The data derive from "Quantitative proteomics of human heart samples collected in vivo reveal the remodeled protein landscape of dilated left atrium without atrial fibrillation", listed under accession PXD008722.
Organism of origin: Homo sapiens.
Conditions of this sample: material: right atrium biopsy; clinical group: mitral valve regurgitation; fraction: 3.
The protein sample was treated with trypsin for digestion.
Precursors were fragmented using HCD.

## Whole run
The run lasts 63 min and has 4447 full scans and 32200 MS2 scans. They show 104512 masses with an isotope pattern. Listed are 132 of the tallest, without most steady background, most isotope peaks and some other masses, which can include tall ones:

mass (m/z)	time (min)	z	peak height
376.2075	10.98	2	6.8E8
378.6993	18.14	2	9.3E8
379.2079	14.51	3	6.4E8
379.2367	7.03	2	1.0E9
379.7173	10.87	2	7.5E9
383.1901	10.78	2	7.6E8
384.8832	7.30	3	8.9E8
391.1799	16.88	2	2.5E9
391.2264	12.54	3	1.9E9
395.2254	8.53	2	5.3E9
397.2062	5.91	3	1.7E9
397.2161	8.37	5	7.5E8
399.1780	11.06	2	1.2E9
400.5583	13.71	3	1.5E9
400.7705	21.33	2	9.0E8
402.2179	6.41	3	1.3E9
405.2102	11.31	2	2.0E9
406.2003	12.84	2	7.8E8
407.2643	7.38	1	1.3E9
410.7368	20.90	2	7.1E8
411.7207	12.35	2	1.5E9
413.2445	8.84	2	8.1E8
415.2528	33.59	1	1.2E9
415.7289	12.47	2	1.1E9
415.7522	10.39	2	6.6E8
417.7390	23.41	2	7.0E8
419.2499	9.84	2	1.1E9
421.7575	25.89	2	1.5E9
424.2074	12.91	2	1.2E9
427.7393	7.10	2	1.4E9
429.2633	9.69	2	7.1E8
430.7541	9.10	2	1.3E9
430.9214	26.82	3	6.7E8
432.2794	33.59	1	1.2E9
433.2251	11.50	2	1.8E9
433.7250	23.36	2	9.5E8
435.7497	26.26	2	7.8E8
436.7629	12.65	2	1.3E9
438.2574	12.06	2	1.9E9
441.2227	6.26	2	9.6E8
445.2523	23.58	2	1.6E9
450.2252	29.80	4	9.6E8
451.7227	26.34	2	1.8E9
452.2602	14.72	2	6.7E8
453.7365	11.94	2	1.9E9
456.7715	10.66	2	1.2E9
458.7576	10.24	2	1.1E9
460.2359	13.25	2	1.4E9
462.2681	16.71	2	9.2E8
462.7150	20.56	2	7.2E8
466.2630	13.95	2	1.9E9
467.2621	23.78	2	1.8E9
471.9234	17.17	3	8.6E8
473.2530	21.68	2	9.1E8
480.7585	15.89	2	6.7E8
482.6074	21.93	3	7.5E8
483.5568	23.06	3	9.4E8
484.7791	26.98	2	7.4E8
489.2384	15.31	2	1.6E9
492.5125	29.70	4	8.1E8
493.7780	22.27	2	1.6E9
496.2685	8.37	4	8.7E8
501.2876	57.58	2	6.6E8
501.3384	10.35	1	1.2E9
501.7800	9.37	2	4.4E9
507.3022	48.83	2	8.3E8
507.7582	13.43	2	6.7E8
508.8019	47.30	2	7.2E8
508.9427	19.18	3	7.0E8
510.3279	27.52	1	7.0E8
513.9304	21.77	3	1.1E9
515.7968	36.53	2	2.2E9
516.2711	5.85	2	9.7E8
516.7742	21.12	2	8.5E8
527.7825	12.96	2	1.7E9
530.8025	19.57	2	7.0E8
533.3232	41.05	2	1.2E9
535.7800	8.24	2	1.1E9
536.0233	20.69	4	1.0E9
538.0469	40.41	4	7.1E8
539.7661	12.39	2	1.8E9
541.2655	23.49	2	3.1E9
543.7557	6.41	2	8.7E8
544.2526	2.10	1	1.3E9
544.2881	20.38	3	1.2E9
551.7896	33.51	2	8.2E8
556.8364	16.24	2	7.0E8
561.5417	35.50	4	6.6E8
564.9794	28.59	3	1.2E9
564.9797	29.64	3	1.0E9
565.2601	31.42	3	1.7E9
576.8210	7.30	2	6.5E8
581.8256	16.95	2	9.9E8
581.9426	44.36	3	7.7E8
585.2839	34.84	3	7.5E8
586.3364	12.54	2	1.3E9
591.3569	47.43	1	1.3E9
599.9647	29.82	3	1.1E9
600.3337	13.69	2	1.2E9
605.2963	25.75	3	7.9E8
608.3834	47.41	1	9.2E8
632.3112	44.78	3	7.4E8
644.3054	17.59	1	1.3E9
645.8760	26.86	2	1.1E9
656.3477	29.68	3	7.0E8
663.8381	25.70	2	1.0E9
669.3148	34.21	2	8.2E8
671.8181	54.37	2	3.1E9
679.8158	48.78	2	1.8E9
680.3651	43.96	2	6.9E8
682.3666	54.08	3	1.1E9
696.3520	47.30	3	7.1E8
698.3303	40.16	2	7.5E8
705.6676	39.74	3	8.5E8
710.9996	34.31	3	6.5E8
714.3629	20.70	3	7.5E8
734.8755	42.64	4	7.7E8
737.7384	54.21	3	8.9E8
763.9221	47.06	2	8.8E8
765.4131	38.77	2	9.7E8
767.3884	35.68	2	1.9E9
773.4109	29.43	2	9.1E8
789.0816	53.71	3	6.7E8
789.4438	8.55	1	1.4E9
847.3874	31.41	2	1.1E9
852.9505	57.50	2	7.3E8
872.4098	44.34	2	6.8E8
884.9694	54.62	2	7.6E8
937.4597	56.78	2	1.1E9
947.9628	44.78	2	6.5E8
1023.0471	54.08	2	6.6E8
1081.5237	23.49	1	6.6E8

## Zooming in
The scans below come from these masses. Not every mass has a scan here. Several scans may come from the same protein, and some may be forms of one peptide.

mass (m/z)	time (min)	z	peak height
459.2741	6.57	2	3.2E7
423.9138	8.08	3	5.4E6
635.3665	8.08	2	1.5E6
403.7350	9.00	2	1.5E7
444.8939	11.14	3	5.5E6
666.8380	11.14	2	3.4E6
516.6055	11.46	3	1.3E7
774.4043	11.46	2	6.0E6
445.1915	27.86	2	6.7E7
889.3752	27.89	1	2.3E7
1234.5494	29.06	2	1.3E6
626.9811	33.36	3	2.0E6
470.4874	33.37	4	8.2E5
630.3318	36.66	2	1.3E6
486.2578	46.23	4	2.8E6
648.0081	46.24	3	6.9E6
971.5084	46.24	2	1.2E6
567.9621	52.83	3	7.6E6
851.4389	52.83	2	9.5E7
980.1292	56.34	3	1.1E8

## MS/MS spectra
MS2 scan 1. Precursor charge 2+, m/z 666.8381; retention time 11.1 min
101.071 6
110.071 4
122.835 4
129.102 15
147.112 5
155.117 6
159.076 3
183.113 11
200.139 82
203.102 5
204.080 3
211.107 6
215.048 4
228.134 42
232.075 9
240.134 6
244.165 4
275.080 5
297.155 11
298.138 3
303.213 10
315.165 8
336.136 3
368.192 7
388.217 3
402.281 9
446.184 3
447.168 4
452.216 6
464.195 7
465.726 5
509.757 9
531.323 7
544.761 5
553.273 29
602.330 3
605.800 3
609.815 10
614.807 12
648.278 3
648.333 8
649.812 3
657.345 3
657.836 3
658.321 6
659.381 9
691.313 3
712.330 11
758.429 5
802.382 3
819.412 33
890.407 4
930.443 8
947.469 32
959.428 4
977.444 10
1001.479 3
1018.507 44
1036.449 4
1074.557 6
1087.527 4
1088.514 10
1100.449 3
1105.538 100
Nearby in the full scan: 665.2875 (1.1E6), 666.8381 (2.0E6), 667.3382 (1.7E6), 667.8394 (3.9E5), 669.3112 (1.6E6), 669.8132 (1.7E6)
Annotation:
147.112 → y1 +K
303.213 → y2 +R
402.281 → y3 +V
531.323 → y4 +E
659.381 → y5 +Q
819.412 → y6 +C[Carbamidomethyl]
947.469 → y7 +Q
1018.507 → y8 +A
509.757 → y8++
1105.538 → y9 +S
553.273 → y9++
609.815 → y10++ +L
228.134 → b2 +NL
315.165 → b3 +S
129.102 → y1-H2O
802.382 → y6-NH3
930.443 → y7-NH3
465.726 → y7-NH3++
1001.479 → y8-NH3
1087.527 → y9-H2O
1088.514 → y9-NH3
544.761 → y9-NH3++
211.107 → b2-NH3
297.155 → b3-H2O
298.138 → b3-NH3
368.192 → b4-H2O
200.139 → a2
657.836 → p-H2O++
658.321 → p-NH3++
159.076 → int(SA)
447.168 → int(SAQC[Carbamidomethyl])
101.071 → Q immonium
Possible sequences:
- NLSAQC[Carbamidomethyl]QEVRK (almost certain)

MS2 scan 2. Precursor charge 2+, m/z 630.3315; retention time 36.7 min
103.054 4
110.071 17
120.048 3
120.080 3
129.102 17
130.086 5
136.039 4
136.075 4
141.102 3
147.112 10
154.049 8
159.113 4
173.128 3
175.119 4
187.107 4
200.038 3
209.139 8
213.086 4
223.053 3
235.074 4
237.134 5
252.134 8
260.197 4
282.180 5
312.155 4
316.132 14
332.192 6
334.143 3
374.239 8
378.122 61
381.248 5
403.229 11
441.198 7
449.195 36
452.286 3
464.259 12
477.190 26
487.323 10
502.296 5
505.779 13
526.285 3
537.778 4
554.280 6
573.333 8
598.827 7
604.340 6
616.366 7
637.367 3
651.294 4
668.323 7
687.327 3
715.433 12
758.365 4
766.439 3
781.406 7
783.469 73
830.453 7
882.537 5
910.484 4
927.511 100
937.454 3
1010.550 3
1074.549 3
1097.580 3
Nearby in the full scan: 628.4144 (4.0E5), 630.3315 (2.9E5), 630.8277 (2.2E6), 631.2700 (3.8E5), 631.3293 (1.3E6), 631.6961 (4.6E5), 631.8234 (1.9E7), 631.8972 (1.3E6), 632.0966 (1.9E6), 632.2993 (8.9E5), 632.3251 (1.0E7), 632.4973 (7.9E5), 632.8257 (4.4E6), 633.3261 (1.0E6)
Annotation:
147.112 → y1 +K
332.192 → y3 +GQ
403.229 → y4 +A
502.296 → y5 +V
573.333 → y6 +A
783.469 → y8 +PI
882.537 → y9 +V
378.122 → b3 +C[Pyro-carbamidomethyl]PH
477.190 → b4 +V
687.327 → b6 +PI
758.365 → b7 +A
129.102 → y1-H2O
130.086 → y1-NH3
766.439 → y8-NH3
223.053 → b2-H2O
449.195 → a4
282.180 → int(PIA)
381.248 → int(VPIA)
452.286 → int(PIAVA)
110.071 → H immonium
Possible sequences:
- C[Pyro-carbamidomethyl]PHVPIAVAGQK (more likely than not)

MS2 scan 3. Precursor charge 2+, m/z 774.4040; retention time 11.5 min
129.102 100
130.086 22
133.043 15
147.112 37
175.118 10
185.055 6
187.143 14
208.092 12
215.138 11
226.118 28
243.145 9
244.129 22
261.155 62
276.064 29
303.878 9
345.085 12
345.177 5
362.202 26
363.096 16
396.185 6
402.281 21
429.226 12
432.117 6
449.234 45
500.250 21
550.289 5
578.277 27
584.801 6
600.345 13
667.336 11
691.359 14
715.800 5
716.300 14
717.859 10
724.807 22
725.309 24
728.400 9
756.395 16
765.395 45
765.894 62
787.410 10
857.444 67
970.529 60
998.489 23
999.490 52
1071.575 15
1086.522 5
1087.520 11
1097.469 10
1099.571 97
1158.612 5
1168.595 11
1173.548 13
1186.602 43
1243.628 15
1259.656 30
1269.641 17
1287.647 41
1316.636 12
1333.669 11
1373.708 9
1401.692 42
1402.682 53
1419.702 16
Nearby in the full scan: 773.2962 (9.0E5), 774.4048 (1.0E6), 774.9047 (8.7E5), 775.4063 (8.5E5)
Annotation:
147.112 → y1 +K
261.155 → y2 +N
362.202 → y3 +T
449.234 → y4 +S
578.277 → y5 +E
691.359 → y6 +I
1333.669 → y11
667.336 → y11++
717.859 → y12++ +T
215.138 → b2 +LT
600.345 → b5 +TQR
728.400 → b6 +Q
857.444 → b7 +E
429.226 → b7++
970.529 → b8 +I
1099.571 → b9 +E
550.289 → b9++
1186.602 → b10 +S
1287.647 → b11 +T
1401.692 → b12 +N
129.102 → y1-H2O
130.086 → y1-NH3
243.145 → y2-H2O
244.129 → y2-NH3
345.177 → y3-NH3
1316.636 → y11-NH3
1168.595 → b10-H2O
584.801 → b10-H2O++
1269.641 → b11-H2O
187.143 → a2
1071.575 → a9
1158.612 → a10
1259.656 → a11
765.395 → p-H2O++
765.894 → p-NH3++
Possible sequences:
- LTTQRQEIESTNK (almost certain)

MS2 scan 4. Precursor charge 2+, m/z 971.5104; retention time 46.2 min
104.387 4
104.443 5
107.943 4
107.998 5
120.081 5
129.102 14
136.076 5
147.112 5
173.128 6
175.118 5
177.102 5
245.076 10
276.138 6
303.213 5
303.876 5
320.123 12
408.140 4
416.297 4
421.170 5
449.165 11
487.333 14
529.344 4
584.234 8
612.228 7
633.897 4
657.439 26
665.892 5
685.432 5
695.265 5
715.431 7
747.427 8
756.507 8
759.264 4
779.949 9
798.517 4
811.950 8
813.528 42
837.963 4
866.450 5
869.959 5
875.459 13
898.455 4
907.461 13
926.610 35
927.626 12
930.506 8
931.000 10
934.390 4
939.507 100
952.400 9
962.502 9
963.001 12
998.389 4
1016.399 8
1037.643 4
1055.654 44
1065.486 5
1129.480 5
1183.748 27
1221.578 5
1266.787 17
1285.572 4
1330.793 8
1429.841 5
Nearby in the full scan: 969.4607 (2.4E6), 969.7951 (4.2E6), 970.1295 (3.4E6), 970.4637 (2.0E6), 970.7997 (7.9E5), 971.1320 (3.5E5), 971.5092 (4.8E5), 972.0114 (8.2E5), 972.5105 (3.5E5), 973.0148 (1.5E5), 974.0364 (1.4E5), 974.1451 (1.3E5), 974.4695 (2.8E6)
Annotation:
147.112 → y1 +K
303.213 → y2 +R
416.297 → y3 +L
487.333 → y4 +A
657.439 → y6 +GI
756.507 → y7 +V
813.528 → y8 +G
926.610 → y9 +L
1055.654 → y10 +E
1183.748 → y11 +K
1330.793 → y12 +M[Oxidation]
665.892 → y12++
747.427 → y13++ +Y
811.950 → y14++ +E
320.123 → b3 +GFD
449.165 → b4 +E
612.228 → b5 +Y
759.264 → b6 +M[Oxidation]
1016.399 → b8 +KE
1129.480 → b9 +L
1285.572 → b11 +GV
898.455 → b16++
129.102 → y1-H2O
1037.643 → y10-H2O
1266.787 → y12-CH4SO
633.897 → y12-CH4SO++
1429.841 → y13-CH4SO
715.431 → y13-CH4SO++
779.949 → y14-CH4SO++
695.265 → b6-CH4SO
952.400 → b8-CH4SO
998.389 → b8-H2O
1065.486 → b9-CH4SO
1221.578 → b11-CH4SO
177.102 → a2
421.170 → a4
584.234 → a5
939.507 → p-CH4SO++
962.502 → p-H2O++
963.001 → p-NH3++
245.076 → int(DE)
276.138 → int(M[Oxidation]K)
408.140 → int(DEY)
120.081 → F immonium
136.076 → Y immonium
Possible sequences:
- GFDEYM[Oxidation]KELGVGIALRK (almost certain)

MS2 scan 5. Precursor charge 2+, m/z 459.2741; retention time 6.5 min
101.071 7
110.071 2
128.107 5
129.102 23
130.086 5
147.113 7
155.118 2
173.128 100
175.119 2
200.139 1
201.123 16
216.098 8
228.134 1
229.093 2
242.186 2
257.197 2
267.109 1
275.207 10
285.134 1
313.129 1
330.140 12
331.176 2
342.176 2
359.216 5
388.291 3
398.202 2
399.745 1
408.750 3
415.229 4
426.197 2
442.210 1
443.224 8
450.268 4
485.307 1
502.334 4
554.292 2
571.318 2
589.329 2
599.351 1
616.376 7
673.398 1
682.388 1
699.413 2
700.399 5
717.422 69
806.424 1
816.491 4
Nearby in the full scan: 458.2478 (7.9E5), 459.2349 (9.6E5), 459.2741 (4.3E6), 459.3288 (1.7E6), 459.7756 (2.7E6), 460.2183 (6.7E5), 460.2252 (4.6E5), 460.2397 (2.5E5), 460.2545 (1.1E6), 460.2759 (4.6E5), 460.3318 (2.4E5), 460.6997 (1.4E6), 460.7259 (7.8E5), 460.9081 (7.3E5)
Annotation:
147.113 → y1 +K
275.207 → y2 +K
129.102 → y1-H2O
130.086 → y1-NH3
257.197 → y2-H2O
450.268 → p-H2O++
Possible sequences:
- KEVANTKK (less likely)
- ASGDAKIKK (less likely)
More than one sequence is compatible with the scan.

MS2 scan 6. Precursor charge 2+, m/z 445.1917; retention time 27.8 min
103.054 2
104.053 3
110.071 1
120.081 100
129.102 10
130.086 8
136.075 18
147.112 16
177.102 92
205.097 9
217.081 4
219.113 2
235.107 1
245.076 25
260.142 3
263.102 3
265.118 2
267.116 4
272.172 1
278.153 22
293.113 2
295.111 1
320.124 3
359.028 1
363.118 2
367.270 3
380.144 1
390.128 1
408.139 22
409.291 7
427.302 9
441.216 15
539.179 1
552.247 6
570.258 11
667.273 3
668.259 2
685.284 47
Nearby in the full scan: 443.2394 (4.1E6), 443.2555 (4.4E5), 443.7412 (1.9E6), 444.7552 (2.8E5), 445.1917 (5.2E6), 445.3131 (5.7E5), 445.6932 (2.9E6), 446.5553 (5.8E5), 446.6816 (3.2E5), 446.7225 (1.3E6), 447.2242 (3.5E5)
Compared with scan 4, the neutral mass is about 1052.64 Da lighter. Shared peaks include that scan's b3 and y1. Moved by the same mass: that scan's y12 to 278.153 (y2 here).
Annotation:
147.112 → y1 +K
278.153 → y2 +M
441.216 → y3 +Y
570.258 → y4 +E
685.284 → y5 +D
205.097 → b2 +GF
320.124 → b3 +D
129.102 → y1-H2O
130.086 → y1-NH3
260.142 → y2-H2O
552.247 → y4-H2O
667.273 → y5-H2O
668.259 → y5-NH3
177.102 → a2
217.081 → int(DE-CO)
235.107 → int(FD-CO)
245.076 → int(DE)
263.102 → int(FD)
265.118 → int(EY-CO)
267.116 → int(YM-CO)
293.113 → int(EY)
295.111 → int(YM)
390.128 → int(DEY-H2O)
408.139 → int(DEY)
539.179 → int(DEYM)
104.053 → M immonium
120.081 → F immonium
136.075 → Y immonium
Possible sequences:
- GFDEYMK (almost certain)

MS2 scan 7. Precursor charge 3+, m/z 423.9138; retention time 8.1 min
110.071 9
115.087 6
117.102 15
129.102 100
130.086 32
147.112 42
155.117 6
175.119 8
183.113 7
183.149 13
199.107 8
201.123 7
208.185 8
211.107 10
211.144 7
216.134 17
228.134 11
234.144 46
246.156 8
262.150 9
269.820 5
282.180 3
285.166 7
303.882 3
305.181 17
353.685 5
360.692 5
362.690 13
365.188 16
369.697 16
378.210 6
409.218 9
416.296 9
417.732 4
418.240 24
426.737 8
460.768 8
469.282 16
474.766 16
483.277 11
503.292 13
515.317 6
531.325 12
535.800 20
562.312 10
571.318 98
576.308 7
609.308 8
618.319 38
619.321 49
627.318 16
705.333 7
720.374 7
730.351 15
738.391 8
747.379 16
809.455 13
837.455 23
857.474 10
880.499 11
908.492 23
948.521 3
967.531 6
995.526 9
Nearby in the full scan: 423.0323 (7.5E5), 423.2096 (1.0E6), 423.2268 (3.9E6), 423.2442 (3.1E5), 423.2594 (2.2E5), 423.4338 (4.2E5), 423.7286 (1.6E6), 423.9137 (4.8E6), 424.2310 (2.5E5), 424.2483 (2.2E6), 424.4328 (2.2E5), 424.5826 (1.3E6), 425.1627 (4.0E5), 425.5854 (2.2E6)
Annotation:
147.112 → y1 +K
234.144 → y2 +S
305.181 → y3 +A
515.317 → y5 +PL
857.474 → y9
535.800 → y11++ +GR
571.318 → y12++ +A
378.210 → b8++
426.737 → b9++ +P
483.277 → b10++ +L
562.312 → b12++ +AS
129.102 → y1-H2O
130.086 → y1-NH3
216.134 → y2-H2O
201.123 → y4-NH3++
183.113 → b2-NH3
738.391 → b8-NH3
369.697 → b8-NH3++
417.732 → b9-H2O++
948.521 → b10-NH3
474.766 → b10-NH3++
418.240 → p-NH3+++
183.149 → int(PL-CO)
211.144 → int(PL)
282.180 → int(PLA)
285.166 → int(AGR)
Possible sequences:
- KAGRPGTSPLASK (almost certain)

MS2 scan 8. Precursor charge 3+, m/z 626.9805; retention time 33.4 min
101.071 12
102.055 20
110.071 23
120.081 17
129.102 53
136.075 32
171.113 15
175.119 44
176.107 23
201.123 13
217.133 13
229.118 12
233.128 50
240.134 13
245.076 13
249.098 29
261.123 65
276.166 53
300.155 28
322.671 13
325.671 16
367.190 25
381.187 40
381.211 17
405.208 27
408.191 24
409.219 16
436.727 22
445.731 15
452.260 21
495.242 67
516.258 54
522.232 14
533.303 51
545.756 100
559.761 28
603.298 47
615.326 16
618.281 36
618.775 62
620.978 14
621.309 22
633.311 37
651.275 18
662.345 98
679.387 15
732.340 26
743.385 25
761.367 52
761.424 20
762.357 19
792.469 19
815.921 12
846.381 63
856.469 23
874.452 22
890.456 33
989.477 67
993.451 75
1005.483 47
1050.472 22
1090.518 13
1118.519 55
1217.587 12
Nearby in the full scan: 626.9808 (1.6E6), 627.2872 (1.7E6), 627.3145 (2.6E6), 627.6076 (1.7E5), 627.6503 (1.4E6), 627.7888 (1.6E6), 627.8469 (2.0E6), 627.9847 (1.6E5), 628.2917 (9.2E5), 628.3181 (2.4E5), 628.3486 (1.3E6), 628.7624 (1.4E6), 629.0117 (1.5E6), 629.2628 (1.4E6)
Annotation:
175.119 → y1 +R
276.166 → y2 +T
405.208 → y3 +E
533.303 → y4 +K
662.345 → y5 +E
381.211 → y6++ +V
890.456 → y7 +E
445.731 → y7++
1005.483 → y8 +D
815.921 → y13++
249.098 → b2 +[Gln->pyro-Glu]-QH
633.311 → b5 +LRD
761.367 → b6 +Q
381.187 → b6++
874.452 → b7 +L
989.477 → b8 +D
495.242 → b8++
1118.519 → b9 +E
559.761 → b9++
1217.587 → b10 +V
322.671 → y5-H2O++
436.727 → y7-H2O++
1090.518 → a9
620.978 → p-H2O+++
621.309 → p-NH3+++
201.123 → int(LD-CO)
229.118 → int(LD)
245.076 → int(DE)
101.071 → Q immonium
102.055 → E immonium
110.071 → H immonium
Possible sequences:
- [Gln->pyro-Glu]-QHLRDQLDEVEKETR (almost certain)

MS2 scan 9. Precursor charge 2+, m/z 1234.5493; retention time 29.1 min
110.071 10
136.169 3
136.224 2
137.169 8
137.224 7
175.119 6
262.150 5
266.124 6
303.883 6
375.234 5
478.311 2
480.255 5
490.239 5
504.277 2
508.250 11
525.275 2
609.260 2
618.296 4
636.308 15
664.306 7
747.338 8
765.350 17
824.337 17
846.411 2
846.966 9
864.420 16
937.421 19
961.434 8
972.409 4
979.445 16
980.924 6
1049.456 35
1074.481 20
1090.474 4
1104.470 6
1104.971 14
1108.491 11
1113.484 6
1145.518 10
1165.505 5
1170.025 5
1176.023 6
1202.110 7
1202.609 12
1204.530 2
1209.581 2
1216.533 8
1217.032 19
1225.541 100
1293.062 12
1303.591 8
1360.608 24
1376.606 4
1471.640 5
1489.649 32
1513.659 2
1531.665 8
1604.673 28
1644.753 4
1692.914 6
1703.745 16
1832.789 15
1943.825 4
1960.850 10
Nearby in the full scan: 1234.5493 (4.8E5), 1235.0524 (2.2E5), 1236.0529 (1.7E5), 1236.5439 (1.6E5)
Annotation:
175.119 → y1 +R
262.150 → y2 +S
375.234 → y3 +L
504.277 → y4 +E
664.306 → y5 +C[Carbamidomethyl]
824.337 → y6 +C[Carbamidomethyl]
937.421 → y7 +L
1074.481 → y8 +H
1145.518 → y9 +A
1303.591 → y11 +GT
1360.608 → y12 +G
1489.649 → y13 +E
1604.673 → y14 +D
1703.745 → y15 +V
1832.789 → y16 +E
1960.850 → y17 +Q
980.924 → y17++
1049.456 → y18++ +H
1113.484 → y19++ +Q
1170.025 → y20++ +L
508.250 → b4
636.308 → b5 +Q
765.350 → b6 +E
864.420 → b7 +V
979.445 → b8 +D
1108.491 → b9 +E
1165.505 → b10 +G
1531.665 → b14
1644.753 → b15 +L
1471.640 → y13-H2O
1943.825 → y17-NH3
972.409 → y17-NH3++
1104.470 → y19-H2O++
1104.971 → y19-NH3++
490.239 → b4-H2O
618.296 → b5-H2O
747.338 → b6-H2O
846.411 → b7-H2O
961.434 → b8-H2O
1090.474 → b9-H2O
1204.530 → b11-H2O
1376.606 → b13-H2O
1513.659 → b14-H2O
480.255 → a4
1225.541 → p-H2O++
266.124 → int(QH)
110.071 → H immonium
Possible sequences:
- ELQHQEVDEGGTAHLC[Carbamidomethyl]C[Carbamidomethyl]ELSR (almost certain)

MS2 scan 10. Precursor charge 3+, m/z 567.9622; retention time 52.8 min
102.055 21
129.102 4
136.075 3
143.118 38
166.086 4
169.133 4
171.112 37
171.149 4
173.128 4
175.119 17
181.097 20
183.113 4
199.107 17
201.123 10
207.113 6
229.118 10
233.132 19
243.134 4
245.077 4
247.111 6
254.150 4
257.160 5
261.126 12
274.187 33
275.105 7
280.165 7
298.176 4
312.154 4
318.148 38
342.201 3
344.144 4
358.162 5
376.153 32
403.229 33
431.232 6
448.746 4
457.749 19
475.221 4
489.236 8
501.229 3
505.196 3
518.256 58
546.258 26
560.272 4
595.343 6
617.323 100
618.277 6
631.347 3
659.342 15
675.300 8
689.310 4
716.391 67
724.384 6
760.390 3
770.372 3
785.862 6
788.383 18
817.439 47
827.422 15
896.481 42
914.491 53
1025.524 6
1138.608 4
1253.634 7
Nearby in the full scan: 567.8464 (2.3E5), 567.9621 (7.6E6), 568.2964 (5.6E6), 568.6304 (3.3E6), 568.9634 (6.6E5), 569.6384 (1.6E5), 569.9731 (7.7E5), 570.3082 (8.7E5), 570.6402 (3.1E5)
Annotation:
175.119 → y1 +R
274.187 → y2 +V
403.229 → y3 +E
518.256 → y4 +D
617.323 → y5 +V
716.391 → y6 +V
817.439 → y7 +T
914.491 → y8 +P
457.749 → y8++
171.112 → b2 +AV
318.148 → b3 +M[Oxidation]
431.232 → b4 +I
546.258 → b5 +D
659.342 → b6 +L
788.383 → b7 +E
257.160 → y2-NH3
501.229 → y4-NH3
896.481 → y8-H2O
448.746 → y8-H2O++
1025.524 → y9-H2O
1138.608 → y10-H2O
1253.634 → y11-H2O
254.150 → b3-CH4SO
595.343 → b6-CH4SO
724.384 → b7-CH4SO
770.372 → b7-H2O
143.118 → a2
631.347 → a6
760.390 → a7
173.128 → int(TV-CO)
181.097 → int(PT-H2O)
183.113 → int(TV-H2O)
199.107 → int(PT)
201.123 → int(TV)
229.118 → int(ID)
233.132 → int(M[Oxidation]I-CO)
243.134 → int(LE)
245.077 → int(DE)
247.111 → int(VM[Oxidation])
261.126 → int(M[Oxidation]I)
280.165 → int(PTV-H2O)
298.176 → int(PTV)
342.201 → int(IDL)
344.144 → int(VDE)
358.162 → int(DLE)
376.153 → int(M[Oxidation]ID)
475.221 → int(VM[Oxidation]ID)
489.236 → int(M[Oxidation]IDL)
102.055 → E immonium
Possible sequences:
- AVM[Oxidation]IDLEPTVVDEVR (almost certain)

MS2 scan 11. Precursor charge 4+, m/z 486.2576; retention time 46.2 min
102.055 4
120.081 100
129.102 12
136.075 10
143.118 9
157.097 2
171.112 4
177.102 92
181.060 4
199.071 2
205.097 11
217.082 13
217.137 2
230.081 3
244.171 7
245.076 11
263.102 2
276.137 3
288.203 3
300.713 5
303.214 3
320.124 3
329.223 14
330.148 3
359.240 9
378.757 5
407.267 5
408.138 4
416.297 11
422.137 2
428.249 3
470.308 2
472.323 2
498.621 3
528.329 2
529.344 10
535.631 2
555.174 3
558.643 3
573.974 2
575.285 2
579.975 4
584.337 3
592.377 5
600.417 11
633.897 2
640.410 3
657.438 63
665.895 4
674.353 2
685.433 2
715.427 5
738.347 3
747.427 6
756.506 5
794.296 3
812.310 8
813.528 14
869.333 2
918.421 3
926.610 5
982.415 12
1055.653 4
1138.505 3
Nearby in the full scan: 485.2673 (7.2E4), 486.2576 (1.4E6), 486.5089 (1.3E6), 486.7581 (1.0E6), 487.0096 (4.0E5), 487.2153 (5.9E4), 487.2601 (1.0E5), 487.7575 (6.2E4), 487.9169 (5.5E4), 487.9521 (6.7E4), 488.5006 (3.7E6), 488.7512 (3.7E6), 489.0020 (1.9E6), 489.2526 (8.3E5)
Same neutral mass as scan 4, at another charge and at about the same time. Shared peaks include scan 4's y3, y6, y7, y8, y9, y10, y12++ and y13++.
Annotation:
303.214 → y2 +RK
416.297 → y3 +L
244.171 → y4++ +A
600.417 → y5 +I
300.713 → y5++
657.438 → y6 +G
329.223 → y6++
756.506 → y7 +V
378.757 → y7++
813.528 → y8 +G
407.267 → y8++
926.610 → y9 +L
1055.653 → y10 +E
528.329 → y10++
592.377 → y11++ +K
665.895 → y12++ +M[Oxidation]
747.427 → y13++ +Y
498.621 → y13+++
579.975 → y15+++ +DE
205.097 → b2 +GF
320.124 → b3 +D
129.102 → y1-H2O
470.308 → y4-NH3
640.410 → y6-NH3
633.897 → y12-CH4SO++
715.427 → y13-CH4SO++
177.102 → a2
143.118 → int(LG-CO)
157.097 → int(GV)
171.112 → int(LG)
217.082 → int(DE-CO)
245.076 → int(DE)
263.102 → int(FD)
276.137 → int(M[Oxidation]K)
408.138 → int(DEY)
428.249 → int(KELG)
555.174 → int(DEYM[Oxidation])
102.055 → E immonium
120.081 → F immonium
136.075 → Y immonium
Possible sequences:
- GFDEYM[Oxidation]KELGVGIALRK (almost certain)

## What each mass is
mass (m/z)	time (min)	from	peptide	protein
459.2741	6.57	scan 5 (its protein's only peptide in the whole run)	KEVANTKK (only a guess)	SCLT1, if the peptide is right (rests on one peptide)
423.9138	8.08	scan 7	KAGRPGTSPLASK	OBSCN
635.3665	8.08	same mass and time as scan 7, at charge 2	KAGRPGTSPLASK	OBSCN
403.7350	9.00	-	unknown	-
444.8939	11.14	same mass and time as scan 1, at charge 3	NLSAQC[Carbamidomethyl]QEVRK	ARHGEF7
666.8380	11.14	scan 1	NLSAQC[Carbamidomethyl]QEVRK	ARHGEF7
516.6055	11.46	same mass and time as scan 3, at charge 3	LTTQRQEIESTNK	ITSN1
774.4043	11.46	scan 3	LTTQRQEIESTNK	ITSN1
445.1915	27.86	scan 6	GFDEYMK	FABP5
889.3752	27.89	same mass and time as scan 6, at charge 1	GFDEYMK	FABP5
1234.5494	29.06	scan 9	ELQHQEVDEGGTAHLC[Carbamidomethyl]C[Carbamidomethyl]ELSR	OBSCN
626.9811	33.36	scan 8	[Gln->pyro-Glu]-QHLRDQLDEVEKETR	ITSN1
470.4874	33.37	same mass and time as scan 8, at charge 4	[Gln->pyro-Glu]-QHLRDQLDEVEKETR	ITSN1
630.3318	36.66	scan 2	C[Pyro-carbamidomethyl]PHVPIAVAGQK (uncertain)	OBSCN, if the peptide is right
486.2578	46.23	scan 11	GFDEYM[Oxidation]KELGVGIALRK	FABP5
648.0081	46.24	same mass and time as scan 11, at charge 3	GFDEYM[Oxidation]KELGVGIALRK	FABP5
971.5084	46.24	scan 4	GFDEYM[Oxidation]KELGVGIALRK	FABP5
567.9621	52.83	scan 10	AVM[Oxidation]IDLEPTVVDEVR	TUBA8
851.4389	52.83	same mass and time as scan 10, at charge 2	AVM[Oxidation]IDLEPTVVDEVR	TUBA8
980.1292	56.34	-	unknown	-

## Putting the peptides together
- Scans 3 and 8: 2 peptides of Intersectin-1 (ITSN1, Q15811). These scans cover residues 503-515 and 580-594 of its 1721 residues.
- Scans 4, 6 and 11: 2 peptides of Fatty acid-binding protein 5 (FABP5, Q01469). These scans cover residues 18-34 of its 135 residues.
- Scans 7 and 9: 2 peptides of Obscurin (OBSCN, Q5VST9). These scans cover residues 3984-4004 and 4822-4834 of its 7968 residues. Scan 2 may belong here too.